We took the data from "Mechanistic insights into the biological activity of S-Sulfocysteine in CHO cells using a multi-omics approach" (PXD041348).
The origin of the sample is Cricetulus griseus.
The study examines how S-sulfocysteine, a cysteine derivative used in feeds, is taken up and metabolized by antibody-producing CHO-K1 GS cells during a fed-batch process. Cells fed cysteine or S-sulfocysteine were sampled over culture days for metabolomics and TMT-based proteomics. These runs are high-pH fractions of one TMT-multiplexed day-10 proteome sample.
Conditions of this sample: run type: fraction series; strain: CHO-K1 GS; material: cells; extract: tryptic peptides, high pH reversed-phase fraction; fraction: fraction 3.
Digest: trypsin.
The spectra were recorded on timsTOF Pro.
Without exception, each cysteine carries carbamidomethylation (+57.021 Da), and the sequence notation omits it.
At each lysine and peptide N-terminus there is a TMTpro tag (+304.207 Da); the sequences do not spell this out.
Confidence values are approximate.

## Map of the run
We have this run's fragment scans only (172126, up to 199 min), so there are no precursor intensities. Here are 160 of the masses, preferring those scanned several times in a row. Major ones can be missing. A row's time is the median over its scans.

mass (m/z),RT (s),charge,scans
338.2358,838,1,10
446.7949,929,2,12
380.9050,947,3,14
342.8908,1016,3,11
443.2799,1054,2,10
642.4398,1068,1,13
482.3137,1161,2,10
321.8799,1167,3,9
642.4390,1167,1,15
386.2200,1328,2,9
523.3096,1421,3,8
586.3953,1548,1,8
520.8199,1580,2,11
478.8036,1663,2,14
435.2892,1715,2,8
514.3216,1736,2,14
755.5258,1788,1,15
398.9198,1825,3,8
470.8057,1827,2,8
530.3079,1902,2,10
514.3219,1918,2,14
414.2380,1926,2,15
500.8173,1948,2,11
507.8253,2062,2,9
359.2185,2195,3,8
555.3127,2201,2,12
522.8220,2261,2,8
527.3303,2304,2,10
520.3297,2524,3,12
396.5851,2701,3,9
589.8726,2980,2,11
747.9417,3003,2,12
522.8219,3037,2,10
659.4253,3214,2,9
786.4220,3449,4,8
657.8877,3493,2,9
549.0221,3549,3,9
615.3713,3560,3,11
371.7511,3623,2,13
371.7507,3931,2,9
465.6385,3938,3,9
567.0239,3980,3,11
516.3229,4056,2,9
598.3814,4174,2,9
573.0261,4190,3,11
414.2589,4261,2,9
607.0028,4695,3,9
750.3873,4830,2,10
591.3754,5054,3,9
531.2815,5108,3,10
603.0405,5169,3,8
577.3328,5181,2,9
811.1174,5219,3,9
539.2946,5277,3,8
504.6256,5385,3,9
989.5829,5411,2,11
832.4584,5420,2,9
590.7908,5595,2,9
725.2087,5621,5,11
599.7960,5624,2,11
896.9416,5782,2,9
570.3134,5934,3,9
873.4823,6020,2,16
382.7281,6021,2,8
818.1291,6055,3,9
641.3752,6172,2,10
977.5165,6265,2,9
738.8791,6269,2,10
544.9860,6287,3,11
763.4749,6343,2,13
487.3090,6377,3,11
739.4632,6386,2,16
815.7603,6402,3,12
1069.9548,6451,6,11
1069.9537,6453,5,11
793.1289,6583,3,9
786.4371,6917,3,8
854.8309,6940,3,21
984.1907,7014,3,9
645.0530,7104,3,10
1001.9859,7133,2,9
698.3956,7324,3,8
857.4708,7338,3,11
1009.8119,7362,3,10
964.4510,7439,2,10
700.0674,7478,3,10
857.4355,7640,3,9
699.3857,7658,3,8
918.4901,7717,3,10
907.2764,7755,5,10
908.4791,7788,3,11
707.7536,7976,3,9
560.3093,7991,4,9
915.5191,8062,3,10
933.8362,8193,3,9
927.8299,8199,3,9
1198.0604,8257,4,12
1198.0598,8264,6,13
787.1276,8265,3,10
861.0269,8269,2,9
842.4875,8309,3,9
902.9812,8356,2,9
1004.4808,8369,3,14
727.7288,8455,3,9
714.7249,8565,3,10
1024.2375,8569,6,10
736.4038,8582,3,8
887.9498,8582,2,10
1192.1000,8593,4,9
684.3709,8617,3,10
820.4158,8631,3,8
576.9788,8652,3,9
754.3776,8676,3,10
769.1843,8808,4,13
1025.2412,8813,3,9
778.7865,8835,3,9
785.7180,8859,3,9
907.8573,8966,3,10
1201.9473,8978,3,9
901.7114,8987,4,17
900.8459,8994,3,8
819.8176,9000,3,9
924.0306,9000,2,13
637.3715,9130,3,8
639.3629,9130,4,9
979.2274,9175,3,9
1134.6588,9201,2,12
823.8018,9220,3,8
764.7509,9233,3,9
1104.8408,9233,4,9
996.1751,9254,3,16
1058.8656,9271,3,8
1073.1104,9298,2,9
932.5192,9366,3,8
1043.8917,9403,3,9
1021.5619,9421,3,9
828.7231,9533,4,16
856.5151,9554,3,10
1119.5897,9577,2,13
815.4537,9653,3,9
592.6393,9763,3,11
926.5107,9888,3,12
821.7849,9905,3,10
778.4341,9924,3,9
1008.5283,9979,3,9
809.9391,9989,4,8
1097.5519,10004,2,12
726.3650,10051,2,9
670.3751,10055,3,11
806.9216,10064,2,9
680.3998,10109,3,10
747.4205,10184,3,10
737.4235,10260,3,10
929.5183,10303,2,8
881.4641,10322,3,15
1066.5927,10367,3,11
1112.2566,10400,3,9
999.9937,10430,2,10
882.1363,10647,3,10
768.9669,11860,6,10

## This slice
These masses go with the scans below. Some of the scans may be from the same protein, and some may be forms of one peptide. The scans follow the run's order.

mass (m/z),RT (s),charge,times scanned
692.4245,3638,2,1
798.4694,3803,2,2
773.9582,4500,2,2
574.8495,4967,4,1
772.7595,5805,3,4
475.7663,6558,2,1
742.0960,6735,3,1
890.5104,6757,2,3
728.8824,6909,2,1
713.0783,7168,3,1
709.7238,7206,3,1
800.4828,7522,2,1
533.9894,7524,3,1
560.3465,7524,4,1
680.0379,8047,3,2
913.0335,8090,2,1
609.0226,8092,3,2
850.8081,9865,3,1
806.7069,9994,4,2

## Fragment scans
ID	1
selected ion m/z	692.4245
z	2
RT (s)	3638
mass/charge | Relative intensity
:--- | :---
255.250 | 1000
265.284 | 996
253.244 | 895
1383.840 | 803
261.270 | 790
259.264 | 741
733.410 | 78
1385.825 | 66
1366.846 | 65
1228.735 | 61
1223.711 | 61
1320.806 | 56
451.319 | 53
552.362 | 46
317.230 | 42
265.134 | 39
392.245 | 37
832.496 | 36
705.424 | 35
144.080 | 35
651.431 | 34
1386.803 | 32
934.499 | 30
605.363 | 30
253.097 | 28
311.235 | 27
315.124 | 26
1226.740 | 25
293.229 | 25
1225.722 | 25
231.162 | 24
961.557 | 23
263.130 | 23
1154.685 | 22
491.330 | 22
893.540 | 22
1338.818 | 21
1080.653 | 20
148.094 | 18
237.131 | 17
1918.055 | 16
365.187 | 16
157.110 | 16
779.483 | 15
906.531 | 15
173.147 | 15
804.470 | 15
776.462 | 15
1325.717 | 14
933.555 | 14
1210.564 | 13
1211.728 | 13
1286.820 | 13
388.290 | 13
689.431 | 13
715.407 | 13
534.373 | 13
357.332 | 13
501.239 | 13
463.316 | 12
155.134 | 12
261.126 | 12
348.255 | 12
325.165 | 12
Peak assignments: 451.32 y1, 552.36 y2, 651.43 y3, 779.48 y4, 893.54 y5, 392.25 b1, 605.36 b3, 733.41 b4, 832.50 b5, 715.41 b4-H2O, 463.32 a2, 705.42 a4, 1383.84 parent
Putative IDs:
- SVNQVTK (0.90)

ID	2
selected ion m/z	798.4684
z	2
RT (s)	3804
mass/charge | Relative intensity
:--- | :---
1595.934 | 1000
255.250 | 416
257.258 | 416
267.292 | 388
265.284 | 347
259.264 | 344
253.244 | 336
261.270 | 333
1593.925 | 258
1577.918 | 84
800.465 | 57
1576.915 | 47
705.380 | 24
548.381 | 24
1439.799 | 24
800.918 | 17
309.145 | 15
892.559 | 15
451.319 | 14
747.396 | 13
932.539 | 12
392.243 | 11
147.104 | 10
Peak assignments: 451.32 y1, 392.24 b1, 705.38 b4, 1595.93 parent
Putative IDs:
- SQANGAGALAK (0.90)

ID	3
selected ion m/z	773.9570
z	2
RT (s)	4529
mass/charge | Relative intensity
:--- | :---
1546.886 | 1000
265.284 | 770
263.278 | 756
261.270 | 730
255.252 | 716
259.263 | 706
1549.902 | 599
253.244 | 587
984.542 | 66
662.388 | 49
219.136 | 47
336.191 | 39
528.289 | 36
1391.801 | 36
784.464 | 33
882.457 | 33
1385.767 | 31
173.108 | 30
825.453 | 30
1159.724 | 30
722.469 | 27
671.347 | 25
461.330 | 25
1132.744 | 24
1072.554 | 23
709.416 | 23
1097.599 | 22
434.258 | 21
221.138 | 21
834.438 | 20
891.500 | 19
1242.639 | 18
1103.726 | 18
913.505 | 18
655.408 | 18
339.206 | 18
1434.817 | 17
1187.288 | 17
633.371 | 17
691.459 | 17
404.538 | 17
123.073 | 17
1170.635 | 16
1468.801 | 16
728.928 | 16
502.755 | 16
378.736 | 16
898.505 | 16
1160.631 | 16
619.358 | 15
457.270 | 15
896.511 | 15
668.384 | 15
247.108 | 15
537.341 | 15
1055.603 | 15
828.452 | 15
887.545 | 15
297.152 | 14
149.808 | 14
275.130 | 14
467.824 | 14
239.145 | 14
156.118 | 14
Peak assignments: 722.47 y4, 662.39 b4, 825.45 b5, 882.46 b6, 434.26 y5-H2O 2+
Putative IDs:
- GTAQYGITK (0.90)

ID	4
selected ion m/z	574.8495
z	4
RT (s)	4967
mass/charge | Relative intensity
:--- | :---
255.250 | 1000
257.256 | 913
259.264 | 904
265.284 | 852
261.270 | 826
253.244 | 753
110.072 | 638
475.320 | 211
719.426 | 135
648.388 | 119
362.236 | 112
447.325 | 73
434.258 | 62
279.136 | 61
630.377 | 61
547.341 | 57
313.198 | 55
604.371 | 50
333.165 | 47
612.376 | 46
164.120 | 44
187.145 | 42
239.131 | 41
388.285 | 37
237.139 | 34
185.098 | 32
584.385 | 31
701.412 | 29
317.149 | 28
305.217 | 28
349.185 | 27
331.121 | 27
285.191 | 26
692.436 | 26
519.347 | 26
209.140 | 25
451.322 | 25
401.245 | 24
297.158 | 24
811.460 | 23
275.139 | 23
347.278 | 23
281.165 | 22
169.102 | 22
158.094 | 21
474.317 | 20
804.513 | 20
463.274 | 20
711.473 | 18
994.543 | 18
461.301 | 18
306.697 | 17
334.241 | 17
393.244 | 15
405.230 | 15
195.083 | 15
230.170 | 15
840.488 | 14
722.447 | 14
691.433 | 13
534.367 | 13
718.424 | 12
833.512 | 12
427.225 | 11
Peak assignments: 451.32 y1, 362.24 b1, 475.32 b2, 612.38 b3, 306.70 b3 2+, 840.49 b5, 334.24 a1, 447.33 a2, 584.39 a3, 110.07 immonium H, 305.22 intact tag
Putative IDs:
- GIHVETLETEKK (0.90)

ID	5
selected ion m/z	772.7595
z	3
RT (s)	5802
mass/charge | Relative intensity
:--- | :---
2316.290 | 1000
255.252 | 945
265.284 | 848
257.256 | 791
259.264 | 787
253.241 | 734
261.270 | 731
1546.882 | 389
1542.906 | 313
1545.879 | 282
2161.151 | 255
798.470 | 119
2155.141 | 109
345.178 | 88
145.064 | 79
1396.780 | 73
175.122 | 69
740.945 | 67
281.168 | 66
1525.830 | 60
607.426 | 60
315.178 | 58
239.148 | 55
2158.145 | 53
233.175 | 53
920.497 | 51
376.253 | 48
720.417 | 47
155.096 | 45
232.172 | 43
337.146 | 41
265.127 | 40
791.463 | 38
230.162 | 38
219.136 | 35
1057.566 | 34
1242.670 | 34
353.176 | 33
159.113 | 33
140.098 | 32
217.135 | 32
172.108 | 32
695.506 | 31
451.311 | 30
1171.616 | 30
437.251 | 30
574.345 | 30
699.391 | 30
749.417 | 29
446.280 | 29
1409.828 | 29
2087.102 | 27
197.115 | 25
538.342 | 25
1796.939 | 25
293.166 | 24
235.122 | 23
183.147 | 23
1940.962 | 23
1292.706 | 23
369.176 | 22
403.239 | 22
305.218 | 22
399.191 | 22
Peak assignments: 175.12 y1, 607.43 y2, 1396.78 y9, 1525.83 y10, 720.42 b4, 791.46 b5, 920.50 b6, 574.35 b3-H2O, 2316.29 parent, 305.22 intact tag
Putative IDs:
- SVTQAEPFSLETDKR (0.90)

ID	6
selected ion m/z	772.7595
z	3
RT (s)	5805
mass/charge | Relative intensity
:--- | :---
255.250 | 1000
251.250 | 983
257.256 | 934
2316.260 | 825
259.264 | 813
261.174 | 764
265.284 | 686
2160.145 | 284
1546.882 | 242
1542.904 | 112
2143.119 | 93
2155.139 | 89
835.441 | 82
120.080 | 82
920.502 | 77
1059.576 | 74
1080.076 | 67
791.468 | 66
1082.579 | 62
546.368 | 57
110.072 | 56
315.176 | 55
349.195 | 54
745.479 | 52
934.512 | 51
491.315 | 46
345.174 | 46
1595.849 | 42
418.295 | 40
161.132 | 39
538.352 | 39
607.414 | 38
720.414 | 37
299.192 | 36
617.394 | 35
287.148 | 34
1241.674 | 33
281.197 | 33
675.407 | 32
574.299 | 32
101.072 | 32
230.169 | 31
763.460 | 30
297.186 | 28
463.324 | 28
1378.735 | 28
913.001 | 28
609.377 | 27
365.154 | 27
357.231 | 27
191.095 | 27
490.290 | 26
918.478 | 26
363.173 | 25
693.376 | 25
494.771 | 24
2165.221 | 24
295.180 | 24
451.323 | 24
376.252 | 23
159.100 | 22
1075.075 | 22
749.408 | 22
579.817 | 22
Same precursor as scan 5 and at about the same time. The peaks in common include that scan's b4, b5, b6 and y2.
Peak assignments: 607.41 y2, 491.32 b2, 720.41 b4, 791.47 b5, 920.50 b6, 934.51 y5-H2O, 463.32 a2, 763.46 a5, 2316.26 parent, 101.07 immonium Q, 120.08 immonium F
Putative IDs:
- SVTQAEPFSLETDKR (0.90)

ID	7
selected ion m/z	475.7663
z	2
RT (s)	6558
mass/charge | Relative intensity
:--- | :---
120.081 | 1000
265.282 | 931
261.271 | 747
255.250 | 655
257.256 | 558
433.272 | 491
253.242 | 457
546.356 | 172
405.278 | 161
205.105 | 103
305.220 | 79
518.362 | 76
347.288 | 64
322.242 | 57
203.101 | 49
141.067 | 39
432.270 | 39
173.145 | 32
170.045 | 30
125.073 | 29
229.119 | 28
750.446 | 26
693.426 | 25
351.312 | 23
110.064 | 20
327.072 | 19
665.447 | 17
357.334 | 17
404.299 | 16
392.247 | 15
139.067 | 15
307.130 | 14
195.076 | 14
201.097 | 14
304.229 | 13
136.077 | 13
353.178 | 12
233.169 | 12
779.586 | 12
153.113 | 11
Peak assignments: -
Putative IDs: unassigned

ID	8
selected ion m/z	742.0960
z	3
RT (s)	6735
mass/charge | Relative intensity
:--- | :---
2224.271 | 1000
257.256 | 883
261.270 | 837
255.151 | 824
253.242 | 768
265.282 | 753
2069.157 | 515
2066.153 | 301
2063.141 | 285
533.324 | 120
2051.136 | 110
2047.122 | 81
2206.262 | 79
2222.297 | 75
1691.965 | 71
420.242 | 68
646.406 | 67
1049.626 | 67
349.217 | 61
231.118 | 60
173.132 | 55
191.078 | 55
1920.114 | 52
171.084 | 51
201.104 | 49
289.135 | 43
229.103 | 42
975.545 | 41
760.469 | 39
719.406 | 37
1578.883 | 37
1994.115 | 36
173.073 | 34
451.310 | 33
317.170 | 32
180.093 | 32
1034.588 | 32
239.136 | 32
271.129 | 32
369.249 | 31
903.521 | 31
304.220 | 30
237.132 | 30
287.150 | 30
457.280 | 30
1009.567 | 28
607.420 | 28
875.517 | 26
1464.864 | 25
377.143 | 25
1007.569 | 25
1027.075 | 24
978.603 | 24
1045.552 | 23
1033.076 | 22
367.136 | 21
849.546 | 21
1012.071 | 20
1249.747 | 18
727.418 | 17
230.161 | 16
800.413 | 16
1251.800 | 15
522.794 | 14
Peak assignments: 607.42 y2, 304.22 y2 2+, 849.55 y4, 978.60 y5, 1049.63 y6, 1249.75 y8, 1578.88 y11, 1691.97 y12, 420.24 b1, 533.32 b2, 646.41 b3, 975.55 b6, 1045.55 b7-NH3, 2224.27 parent
Putative IDs:
- DIINNTSLAELEKR (0.90)

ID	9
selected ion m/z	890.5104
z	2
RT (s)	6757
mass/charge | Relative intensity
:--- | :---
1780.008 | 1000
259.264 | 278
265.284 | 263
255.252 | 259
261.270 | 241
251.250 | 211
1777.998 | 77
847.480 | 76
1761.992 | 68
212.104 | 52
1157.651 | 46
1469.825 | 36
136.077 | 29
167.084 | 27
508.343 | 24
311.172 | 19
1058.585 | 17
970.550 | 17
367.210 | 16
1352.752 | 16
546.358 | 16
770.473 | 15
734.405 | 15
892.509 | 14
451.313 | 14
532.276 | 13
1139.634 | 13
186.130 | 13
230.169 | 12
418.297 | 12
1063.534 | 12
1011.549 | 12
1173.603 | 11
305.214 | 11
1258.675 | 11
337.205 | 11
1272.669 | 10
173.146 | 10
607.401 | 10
Peak assignments: 451.31 y1, 508.34 y2, 607.40 y3, 770.47 y4, 970.55 y6, 418.30 b1, 546.36 b2, 1173.60 b7, 1272.67 b8, 1780.01 parent, 136.08 immonium Y, 305.21 intact tag
Putative IDs:
- IQTYAEYVGK (0.90)

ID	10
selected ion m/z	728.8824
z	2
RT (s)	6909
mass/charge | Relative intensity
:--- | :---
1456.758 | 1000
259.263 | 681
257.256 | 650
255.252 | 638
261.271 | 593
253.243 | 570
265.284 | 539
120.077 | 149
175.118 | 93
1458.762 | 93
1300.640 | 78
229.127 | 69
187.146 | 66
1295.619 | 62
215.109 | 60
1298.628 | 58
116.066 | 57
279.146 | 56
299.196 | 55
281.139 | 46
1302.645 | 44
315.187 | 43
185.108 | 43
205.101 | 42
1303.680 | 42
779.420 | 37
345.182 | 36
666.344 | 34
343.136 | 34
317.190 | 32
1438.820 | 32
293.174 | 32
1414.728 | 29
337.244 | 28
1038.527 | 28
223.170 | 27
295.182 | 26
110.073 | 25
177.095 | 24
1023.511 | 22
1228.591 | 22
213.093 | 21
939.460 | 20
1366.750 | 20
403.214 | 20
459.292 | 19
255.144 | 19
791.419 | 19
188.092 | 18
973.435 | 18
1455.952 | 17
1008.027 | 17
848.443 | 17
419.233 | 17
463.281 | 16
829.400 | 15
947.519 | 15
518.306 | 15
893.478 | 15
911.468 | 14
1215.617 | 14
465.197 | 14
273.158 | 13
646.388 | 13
Peak assignments: 175.12 y1, 419.23 y3, 518.31 y4, 791.42 y6, 1023.51 y8, 666.34 b3, 779.42 b4, 939.46 b5, 1038.53 b6, 255.14 y2-NH3, 1456.76 parent
Putative IDs:
- EMTICVFPR (0.90)

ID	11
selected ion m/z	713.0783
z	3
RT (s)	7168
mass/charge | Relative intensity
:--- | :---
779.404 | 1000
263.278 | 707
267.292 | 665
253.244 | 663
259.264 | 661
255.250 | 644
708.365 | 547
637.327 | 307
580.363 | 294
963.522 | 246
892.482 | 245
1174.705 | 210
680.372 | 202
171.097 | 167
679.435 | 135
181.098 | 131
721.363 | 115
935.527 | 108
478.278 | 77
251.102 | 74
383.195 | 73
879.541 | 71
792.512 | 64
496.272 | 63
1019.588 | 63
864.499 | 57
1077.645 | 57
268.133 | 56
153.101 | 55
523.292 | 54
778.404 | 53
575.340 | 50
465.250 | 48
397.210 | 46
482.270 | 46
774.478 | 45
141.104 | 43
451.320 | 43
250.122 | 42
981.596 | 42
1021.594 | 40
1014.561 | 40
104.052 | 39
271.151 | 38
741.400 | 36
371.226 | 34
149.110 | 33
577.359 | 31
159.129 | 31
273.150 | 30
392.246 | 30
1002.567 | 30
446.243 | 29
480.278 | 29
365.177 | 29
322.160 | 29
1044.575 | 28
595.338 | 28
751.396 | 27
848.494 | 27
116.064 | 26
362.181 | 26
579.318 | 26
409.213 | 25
Peak assignments: 451.32 y1, 580.36 y2, 679.44 y3, 792.51 y4, 879.54 y5, 1077.65 y7, 1174.71 y8, 392.25 b1, 523.29 b2, 637.33 b4, 708.37 b5, 779.40 b6, 892.48 b7, 963.52 b8, 864.50 y15-H2O 2+, 680.37 a5, 935.53 a8, 383.20 internal PPTS, 496.27 internal PPTSL, 104.05 immonium M
Putative IDs:
- SMGGAAIAPPTSLVEK (0.99)

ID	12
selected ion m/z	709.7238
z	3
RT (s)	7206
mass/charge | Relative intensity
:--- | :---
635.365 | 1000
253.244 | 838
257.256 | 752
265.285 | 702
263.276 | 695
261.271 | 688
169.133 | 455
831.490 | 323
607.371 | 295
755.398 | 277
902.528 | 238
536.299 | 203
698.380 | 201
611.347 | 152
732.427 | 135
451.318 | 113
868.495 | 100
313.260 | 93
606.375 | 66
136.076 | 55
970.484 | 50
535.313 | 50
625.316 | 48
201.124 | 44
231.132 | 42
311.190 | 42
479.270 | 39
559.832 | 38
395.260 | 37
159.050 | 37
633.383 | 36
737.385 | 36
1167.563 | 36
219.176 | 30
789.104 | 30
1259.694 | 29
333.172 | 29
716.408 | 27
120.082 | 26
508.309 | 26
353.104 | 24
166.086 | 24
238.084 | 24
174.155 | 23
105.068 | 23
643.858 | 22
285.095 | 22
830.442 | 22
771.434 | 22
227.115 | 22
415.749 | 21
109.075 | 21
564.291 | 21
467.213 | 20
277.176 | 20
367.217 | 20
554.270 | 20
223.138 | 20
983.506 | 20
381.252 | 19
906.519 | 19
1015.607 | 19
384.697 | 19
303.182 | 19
Peak assignments: 451.32 y1, 611.35 y2, 698.38 y3, 755.40 y4, 868.50 y5, 983.51 y6, 479.27 b2, 536.30 b3, 635.37 b4, 732.43 b5, 831.49 b6, 902.53 b7, 1015.61 b8, 1259.69 b10, 737.39 y4-H2O, 508.31 a3, 607.37 a4, 625.32 internal PVALED
Putative IDs:
- SSGVPVALEDLGSCK (0.99)

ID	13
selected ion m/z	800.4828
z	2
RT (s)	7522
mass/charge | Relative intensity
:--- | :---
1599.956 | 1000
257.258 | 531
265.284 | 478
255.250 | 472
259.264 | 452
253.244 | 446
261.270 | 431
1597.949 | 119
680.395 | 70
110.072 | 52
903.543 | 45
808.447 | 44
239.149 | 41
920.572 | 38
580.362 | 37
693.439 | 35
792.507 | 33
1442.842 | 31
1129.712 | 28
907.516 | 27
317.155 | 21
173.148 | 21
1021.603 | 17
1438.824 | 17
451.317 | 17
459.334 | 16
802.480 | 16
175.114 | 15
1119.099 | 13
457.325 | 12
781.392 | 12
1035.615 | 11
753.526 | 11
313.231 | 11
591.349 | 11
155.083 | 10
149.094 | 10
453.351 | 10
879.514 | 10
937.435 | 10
Peak assignments: 451.32 y1, 580.36 y2, 693.44 y3, 792.51 y4, 920.57 y5, 1035.62 y6, 680.40 b3, 808.45 b4, 907.52 b5, 903.54 y5-NH3, 1599.96 parent
Putative IDs:
- FIDQVIEK (0.90)

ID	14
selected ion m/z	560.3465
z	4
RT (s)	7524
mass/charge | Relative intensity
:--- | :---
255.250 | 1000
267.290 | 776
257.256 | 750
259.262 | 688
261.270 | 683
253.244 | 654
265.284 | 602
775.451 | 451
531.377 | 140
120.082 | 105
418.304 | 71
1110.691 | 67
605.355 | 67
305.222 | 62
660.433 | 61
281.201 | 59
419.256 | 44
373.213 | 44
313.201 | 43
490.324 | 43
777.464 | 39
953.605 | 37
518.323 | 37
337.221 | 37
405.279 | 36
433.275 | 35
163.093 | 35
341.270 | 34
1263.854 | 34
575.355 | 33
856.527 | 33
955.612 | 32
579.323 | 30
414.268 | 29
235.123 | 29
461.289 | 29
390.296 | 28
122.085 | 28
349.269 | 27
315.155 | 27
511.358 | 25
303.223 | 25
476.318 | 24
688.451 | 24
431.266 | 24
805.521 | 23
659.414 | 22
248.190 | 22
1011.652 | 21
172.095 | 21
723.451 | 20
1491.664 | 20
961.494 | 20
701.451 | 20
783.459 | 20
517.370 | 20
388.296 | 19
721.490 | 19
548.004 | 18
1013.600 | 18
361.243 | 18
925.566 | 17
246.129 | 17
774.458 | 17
Peak assignments: -
Putative IDs: unknown

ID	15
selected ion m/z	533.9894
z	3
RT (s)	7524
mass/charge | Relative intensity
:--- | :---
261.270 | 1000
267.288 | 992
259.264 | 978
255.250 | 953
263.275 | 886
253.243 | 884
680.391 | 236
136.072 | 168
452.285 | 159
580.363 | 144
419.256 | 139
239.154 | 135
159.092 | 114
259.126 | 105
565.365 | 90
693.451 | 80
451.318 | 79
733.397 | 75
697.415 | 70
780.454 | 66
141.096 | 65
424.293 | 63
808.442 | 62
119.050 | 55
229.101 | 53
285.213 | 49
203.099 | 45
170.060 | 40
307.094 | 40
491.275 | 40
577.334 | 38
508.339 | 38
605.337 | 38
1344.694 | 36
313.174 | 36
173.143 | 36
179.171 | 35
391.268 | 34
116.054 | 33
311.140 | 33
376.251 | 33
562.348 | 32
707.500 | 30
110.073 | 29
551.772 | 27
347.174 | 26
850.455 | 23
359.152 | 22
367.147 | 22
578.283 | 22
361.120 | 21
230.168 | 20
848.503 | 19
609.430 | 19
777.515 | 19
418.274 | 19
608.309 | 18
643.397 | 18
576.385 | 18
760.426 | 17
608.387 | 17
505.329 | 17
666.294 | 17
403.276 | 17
Same neutral mass as scan 13, at another charge and at about the same time. The peaks in common include scan 13's b3, b4, y1, y2 and y3.
Peak assignments: 451.32 y1, 580.36 y2, 693.45 y3, 452.29 b1, 565.37 b2, 680.39 b3, 808.44 b4, 562.35 y2-H2O, 424.29 a1, 780.45 a4
Putative IDs:
- FIDQVIEK (0.90)

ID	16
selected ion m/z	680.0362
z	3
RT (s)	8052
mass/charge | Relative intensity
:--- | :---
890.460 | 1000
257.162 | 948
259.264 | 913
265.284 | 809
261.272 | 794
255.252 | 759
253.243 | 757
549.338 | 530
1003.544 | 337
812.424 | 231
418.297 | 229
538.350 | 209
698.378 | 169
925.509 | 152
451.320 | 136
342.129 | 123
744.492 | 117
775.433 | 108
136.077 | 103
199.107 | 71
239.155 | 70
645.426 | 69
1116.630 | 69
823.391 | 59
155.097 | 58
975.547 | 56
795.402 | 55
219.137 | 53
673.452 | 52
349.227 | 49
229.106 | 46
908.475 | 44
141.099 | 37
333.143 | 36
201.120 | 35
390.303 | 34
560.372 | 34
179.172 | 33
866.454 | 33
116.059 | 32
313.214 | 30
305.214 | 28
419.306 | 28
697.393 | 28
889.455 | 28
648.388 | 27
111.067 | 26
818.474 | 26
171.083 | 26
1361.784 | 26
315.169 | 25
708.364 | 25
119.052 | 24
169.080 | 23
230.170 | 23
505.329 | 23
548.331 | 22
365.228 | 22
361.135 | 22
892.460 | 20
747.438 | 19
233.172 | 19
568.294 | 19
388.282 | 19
Peak assignments: -
Putative IDs: no reliable match

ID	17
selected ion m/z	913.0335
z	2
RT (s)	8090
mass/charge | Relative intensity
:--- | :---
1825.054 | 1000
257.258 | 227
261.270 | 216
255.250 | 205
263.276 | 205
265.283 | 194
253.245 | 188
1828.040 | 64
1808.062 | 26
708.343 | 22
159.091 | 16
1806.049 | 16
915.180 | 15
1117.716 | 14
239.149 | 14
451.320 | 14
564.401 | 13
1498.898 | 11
Peak assignments: 451.32 y1, 564.40 y2, 1117.72 y7, 708.34 b4, 1825.05 parent
Putative IDs:
- SDSNPLTEILK (0.90)

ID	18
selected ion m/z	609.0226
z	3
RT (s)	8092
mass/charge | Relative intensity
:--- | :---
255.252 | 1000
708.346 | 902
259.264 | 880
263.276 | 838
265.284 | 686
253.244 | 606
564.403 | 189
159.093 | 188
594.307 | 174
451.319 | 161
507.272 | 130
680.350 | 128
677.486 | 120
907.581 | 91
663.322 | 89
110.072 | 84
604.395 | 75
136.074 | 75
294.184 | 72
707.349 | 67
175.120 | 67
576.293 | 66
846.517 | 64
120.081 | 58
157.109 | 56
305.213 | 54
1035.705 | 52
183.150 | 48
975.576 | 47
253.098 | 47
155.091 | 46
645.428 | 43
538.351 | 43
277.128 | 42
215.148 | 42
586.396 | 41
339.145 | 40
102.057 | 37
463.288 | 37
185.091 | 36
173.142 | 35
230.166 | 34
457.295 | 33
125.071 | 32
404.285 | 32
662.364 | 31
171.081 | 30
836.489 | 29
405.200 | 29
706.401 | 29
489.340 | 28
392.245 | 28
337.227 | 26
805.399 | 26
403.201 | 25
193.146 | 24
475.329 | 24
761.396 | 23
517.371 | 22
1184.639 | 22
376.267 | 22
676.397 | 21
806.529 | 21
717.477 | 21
The same neutral mass as scan 17, in a different charge state and at about the same time. Shared peaks include that scan's b4, y1 and y2.
Peak assignments: 451.32 y1, 564.40 y2, 677.49 y3, 806.53 y4, 907.58 y5, 392.25 b1, 507.27 b2, 594.31 b3, 708.35 b4, 805.40 b5, 576.29 b3-H2O, 680.35 a4, 305.21 intact tag
Putative IDs:
- SDSNPLTEILK (0.99)

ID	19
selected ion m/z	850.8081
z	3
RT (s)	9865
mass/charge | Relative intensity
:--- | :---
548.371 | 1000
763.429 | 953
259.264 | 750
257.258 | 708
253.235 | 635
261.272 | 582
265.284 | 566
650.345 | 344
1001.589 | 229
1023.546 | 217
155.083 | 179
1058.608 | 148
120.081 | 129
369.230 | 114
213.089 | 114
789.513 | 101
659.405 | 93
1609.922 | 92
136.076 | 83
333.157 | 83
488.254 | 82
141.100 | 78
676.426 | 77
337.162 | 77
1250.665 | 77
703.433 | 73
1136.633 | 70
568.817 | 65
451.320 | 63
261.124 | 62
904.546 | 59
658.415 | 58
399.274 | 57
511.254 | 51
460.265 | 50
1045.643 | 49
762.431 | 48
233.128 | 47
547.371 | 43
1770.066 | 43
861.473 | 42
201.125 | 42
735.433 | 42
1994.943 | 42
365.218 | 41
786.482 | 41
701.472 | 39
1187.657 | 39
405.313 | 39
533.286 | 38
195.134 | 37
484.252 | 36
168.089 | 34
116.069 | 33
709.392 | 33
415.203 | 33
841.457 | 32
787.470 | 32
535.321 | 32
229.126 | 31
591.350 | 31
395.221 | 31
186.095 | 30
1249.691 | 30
Peak assignments: 451.32 y1, 548.37 y2, 676.43 y3, 789.51 y4, 904.55 y5, 1001.59 y6, 1058.61 y7, 1187.66 y8, 535.32 b2, 650.35 b3, 763.43 b4, 1023.55 b6, 1136.63 b7, 1250.67 b8, 658.42 y3-H2O, 659.41 y3-NH3, 735.43 a4, 136.08 immonium Y
Putative IDs:
- VMDIPYLNLEGPDLQPK (0.99)

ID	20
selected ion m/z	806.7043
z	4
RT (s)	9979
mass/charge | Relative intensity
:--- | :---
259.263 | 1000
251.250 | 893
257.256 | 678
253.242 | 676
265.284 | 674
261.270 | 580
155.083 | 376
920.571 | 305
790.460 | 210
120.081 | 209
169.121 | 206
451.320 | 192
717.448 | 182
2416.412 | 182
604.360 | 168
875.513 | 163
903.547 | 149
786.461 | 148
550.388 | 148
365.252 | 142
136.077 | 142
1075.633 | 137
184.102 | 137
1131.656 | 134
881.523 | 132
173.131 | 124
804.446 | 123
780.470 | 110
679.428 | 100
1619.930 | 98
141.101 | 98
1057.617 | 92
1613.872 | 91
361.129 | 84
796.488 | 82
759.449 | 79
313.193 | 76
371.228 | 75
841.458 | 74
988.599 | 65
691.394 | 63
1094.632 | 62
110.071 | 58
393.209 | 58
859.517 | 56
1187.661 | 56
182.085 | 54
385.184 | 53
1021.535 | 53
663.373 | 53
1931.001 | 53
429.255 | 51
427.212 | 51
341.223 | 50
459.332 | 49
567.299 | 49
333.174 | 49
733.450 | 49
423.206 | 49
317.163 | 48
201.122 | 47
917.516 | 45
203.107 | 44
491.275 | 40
Peak assignments: 451.32 y1, 1075.63 y13 2+, 1187.66 b18 2+, 780.47 b11-H2O 2+
Putative IDs:
- SQANGAGALAKCPVTIPEDQRK (0.30)

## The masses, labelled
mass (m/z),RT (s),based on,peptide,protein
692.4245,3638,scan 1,SVNQVTK,Tpx2
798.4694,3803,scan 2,SQANGAGALAK,Parn
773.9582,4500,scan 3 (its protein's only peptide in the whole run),GTAQYGITK,Ctsf (rests on one peptide)
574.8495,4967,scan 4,GIHVETLETEKK,Parn
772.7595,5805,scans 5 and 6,SVTQAEPFSLETDKR,Tpx2
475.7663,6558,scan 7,not assigned,-
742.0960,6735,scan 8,DIINNTSLAELEKR,Parn
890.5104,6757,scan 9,IQTYAEYVGK,Parn
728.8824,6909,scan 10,EMTICVFPR,Parn
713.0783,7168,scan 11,SMGGAAIAPPTSLVEK,Rbm17
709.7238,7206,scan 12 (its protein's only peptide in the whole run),SSGVPVALEDLGSCK,Wdr90 (rests on one peptide)
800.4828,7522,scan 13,FIDQVIEK,Parn
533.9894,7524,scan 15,FIDQVIEK,Parn
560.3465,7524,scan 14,not assigned,-
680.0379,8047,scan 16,not assigned,-
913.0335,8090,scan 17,SDSNPLTEILK,Rbm17
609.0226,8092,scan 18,SDSNPLTEILK,Rbm17
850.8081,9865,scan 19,VMDIPYLNLEGPDLQPK,Parn
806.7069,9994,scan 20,SQANGAGALAKCPVTIPEDQRK (only a guess),"Parn, if the peptide is right"

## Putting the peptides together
- Scans 1, 5 and 6: 2 peptides of Targeting protein for Xklp2 isoform X1 (Tpx2, A0A9J7G6C5). These scans cover residues 250-256 and 588-602 of its 748 residues.
- Scans 2, 4, 8, 9, 10, 13, 15 and 19: 7 peptides of Poly(A)-specific ribonuclease PARN (Parn, A0A9J7GF52). These scans cover residues 151-161, 173-180, 217-228, 306-314, 329-342, 420-436 and 499-508 of its 656 residues. Scan 20 may belong here too.
- Scans 11, 17 and 18: 2 peptides of Splicing factor 45 (Rbm17, G3GR69). These scans cover residues 169-184 and 295-305 of its 405 residues.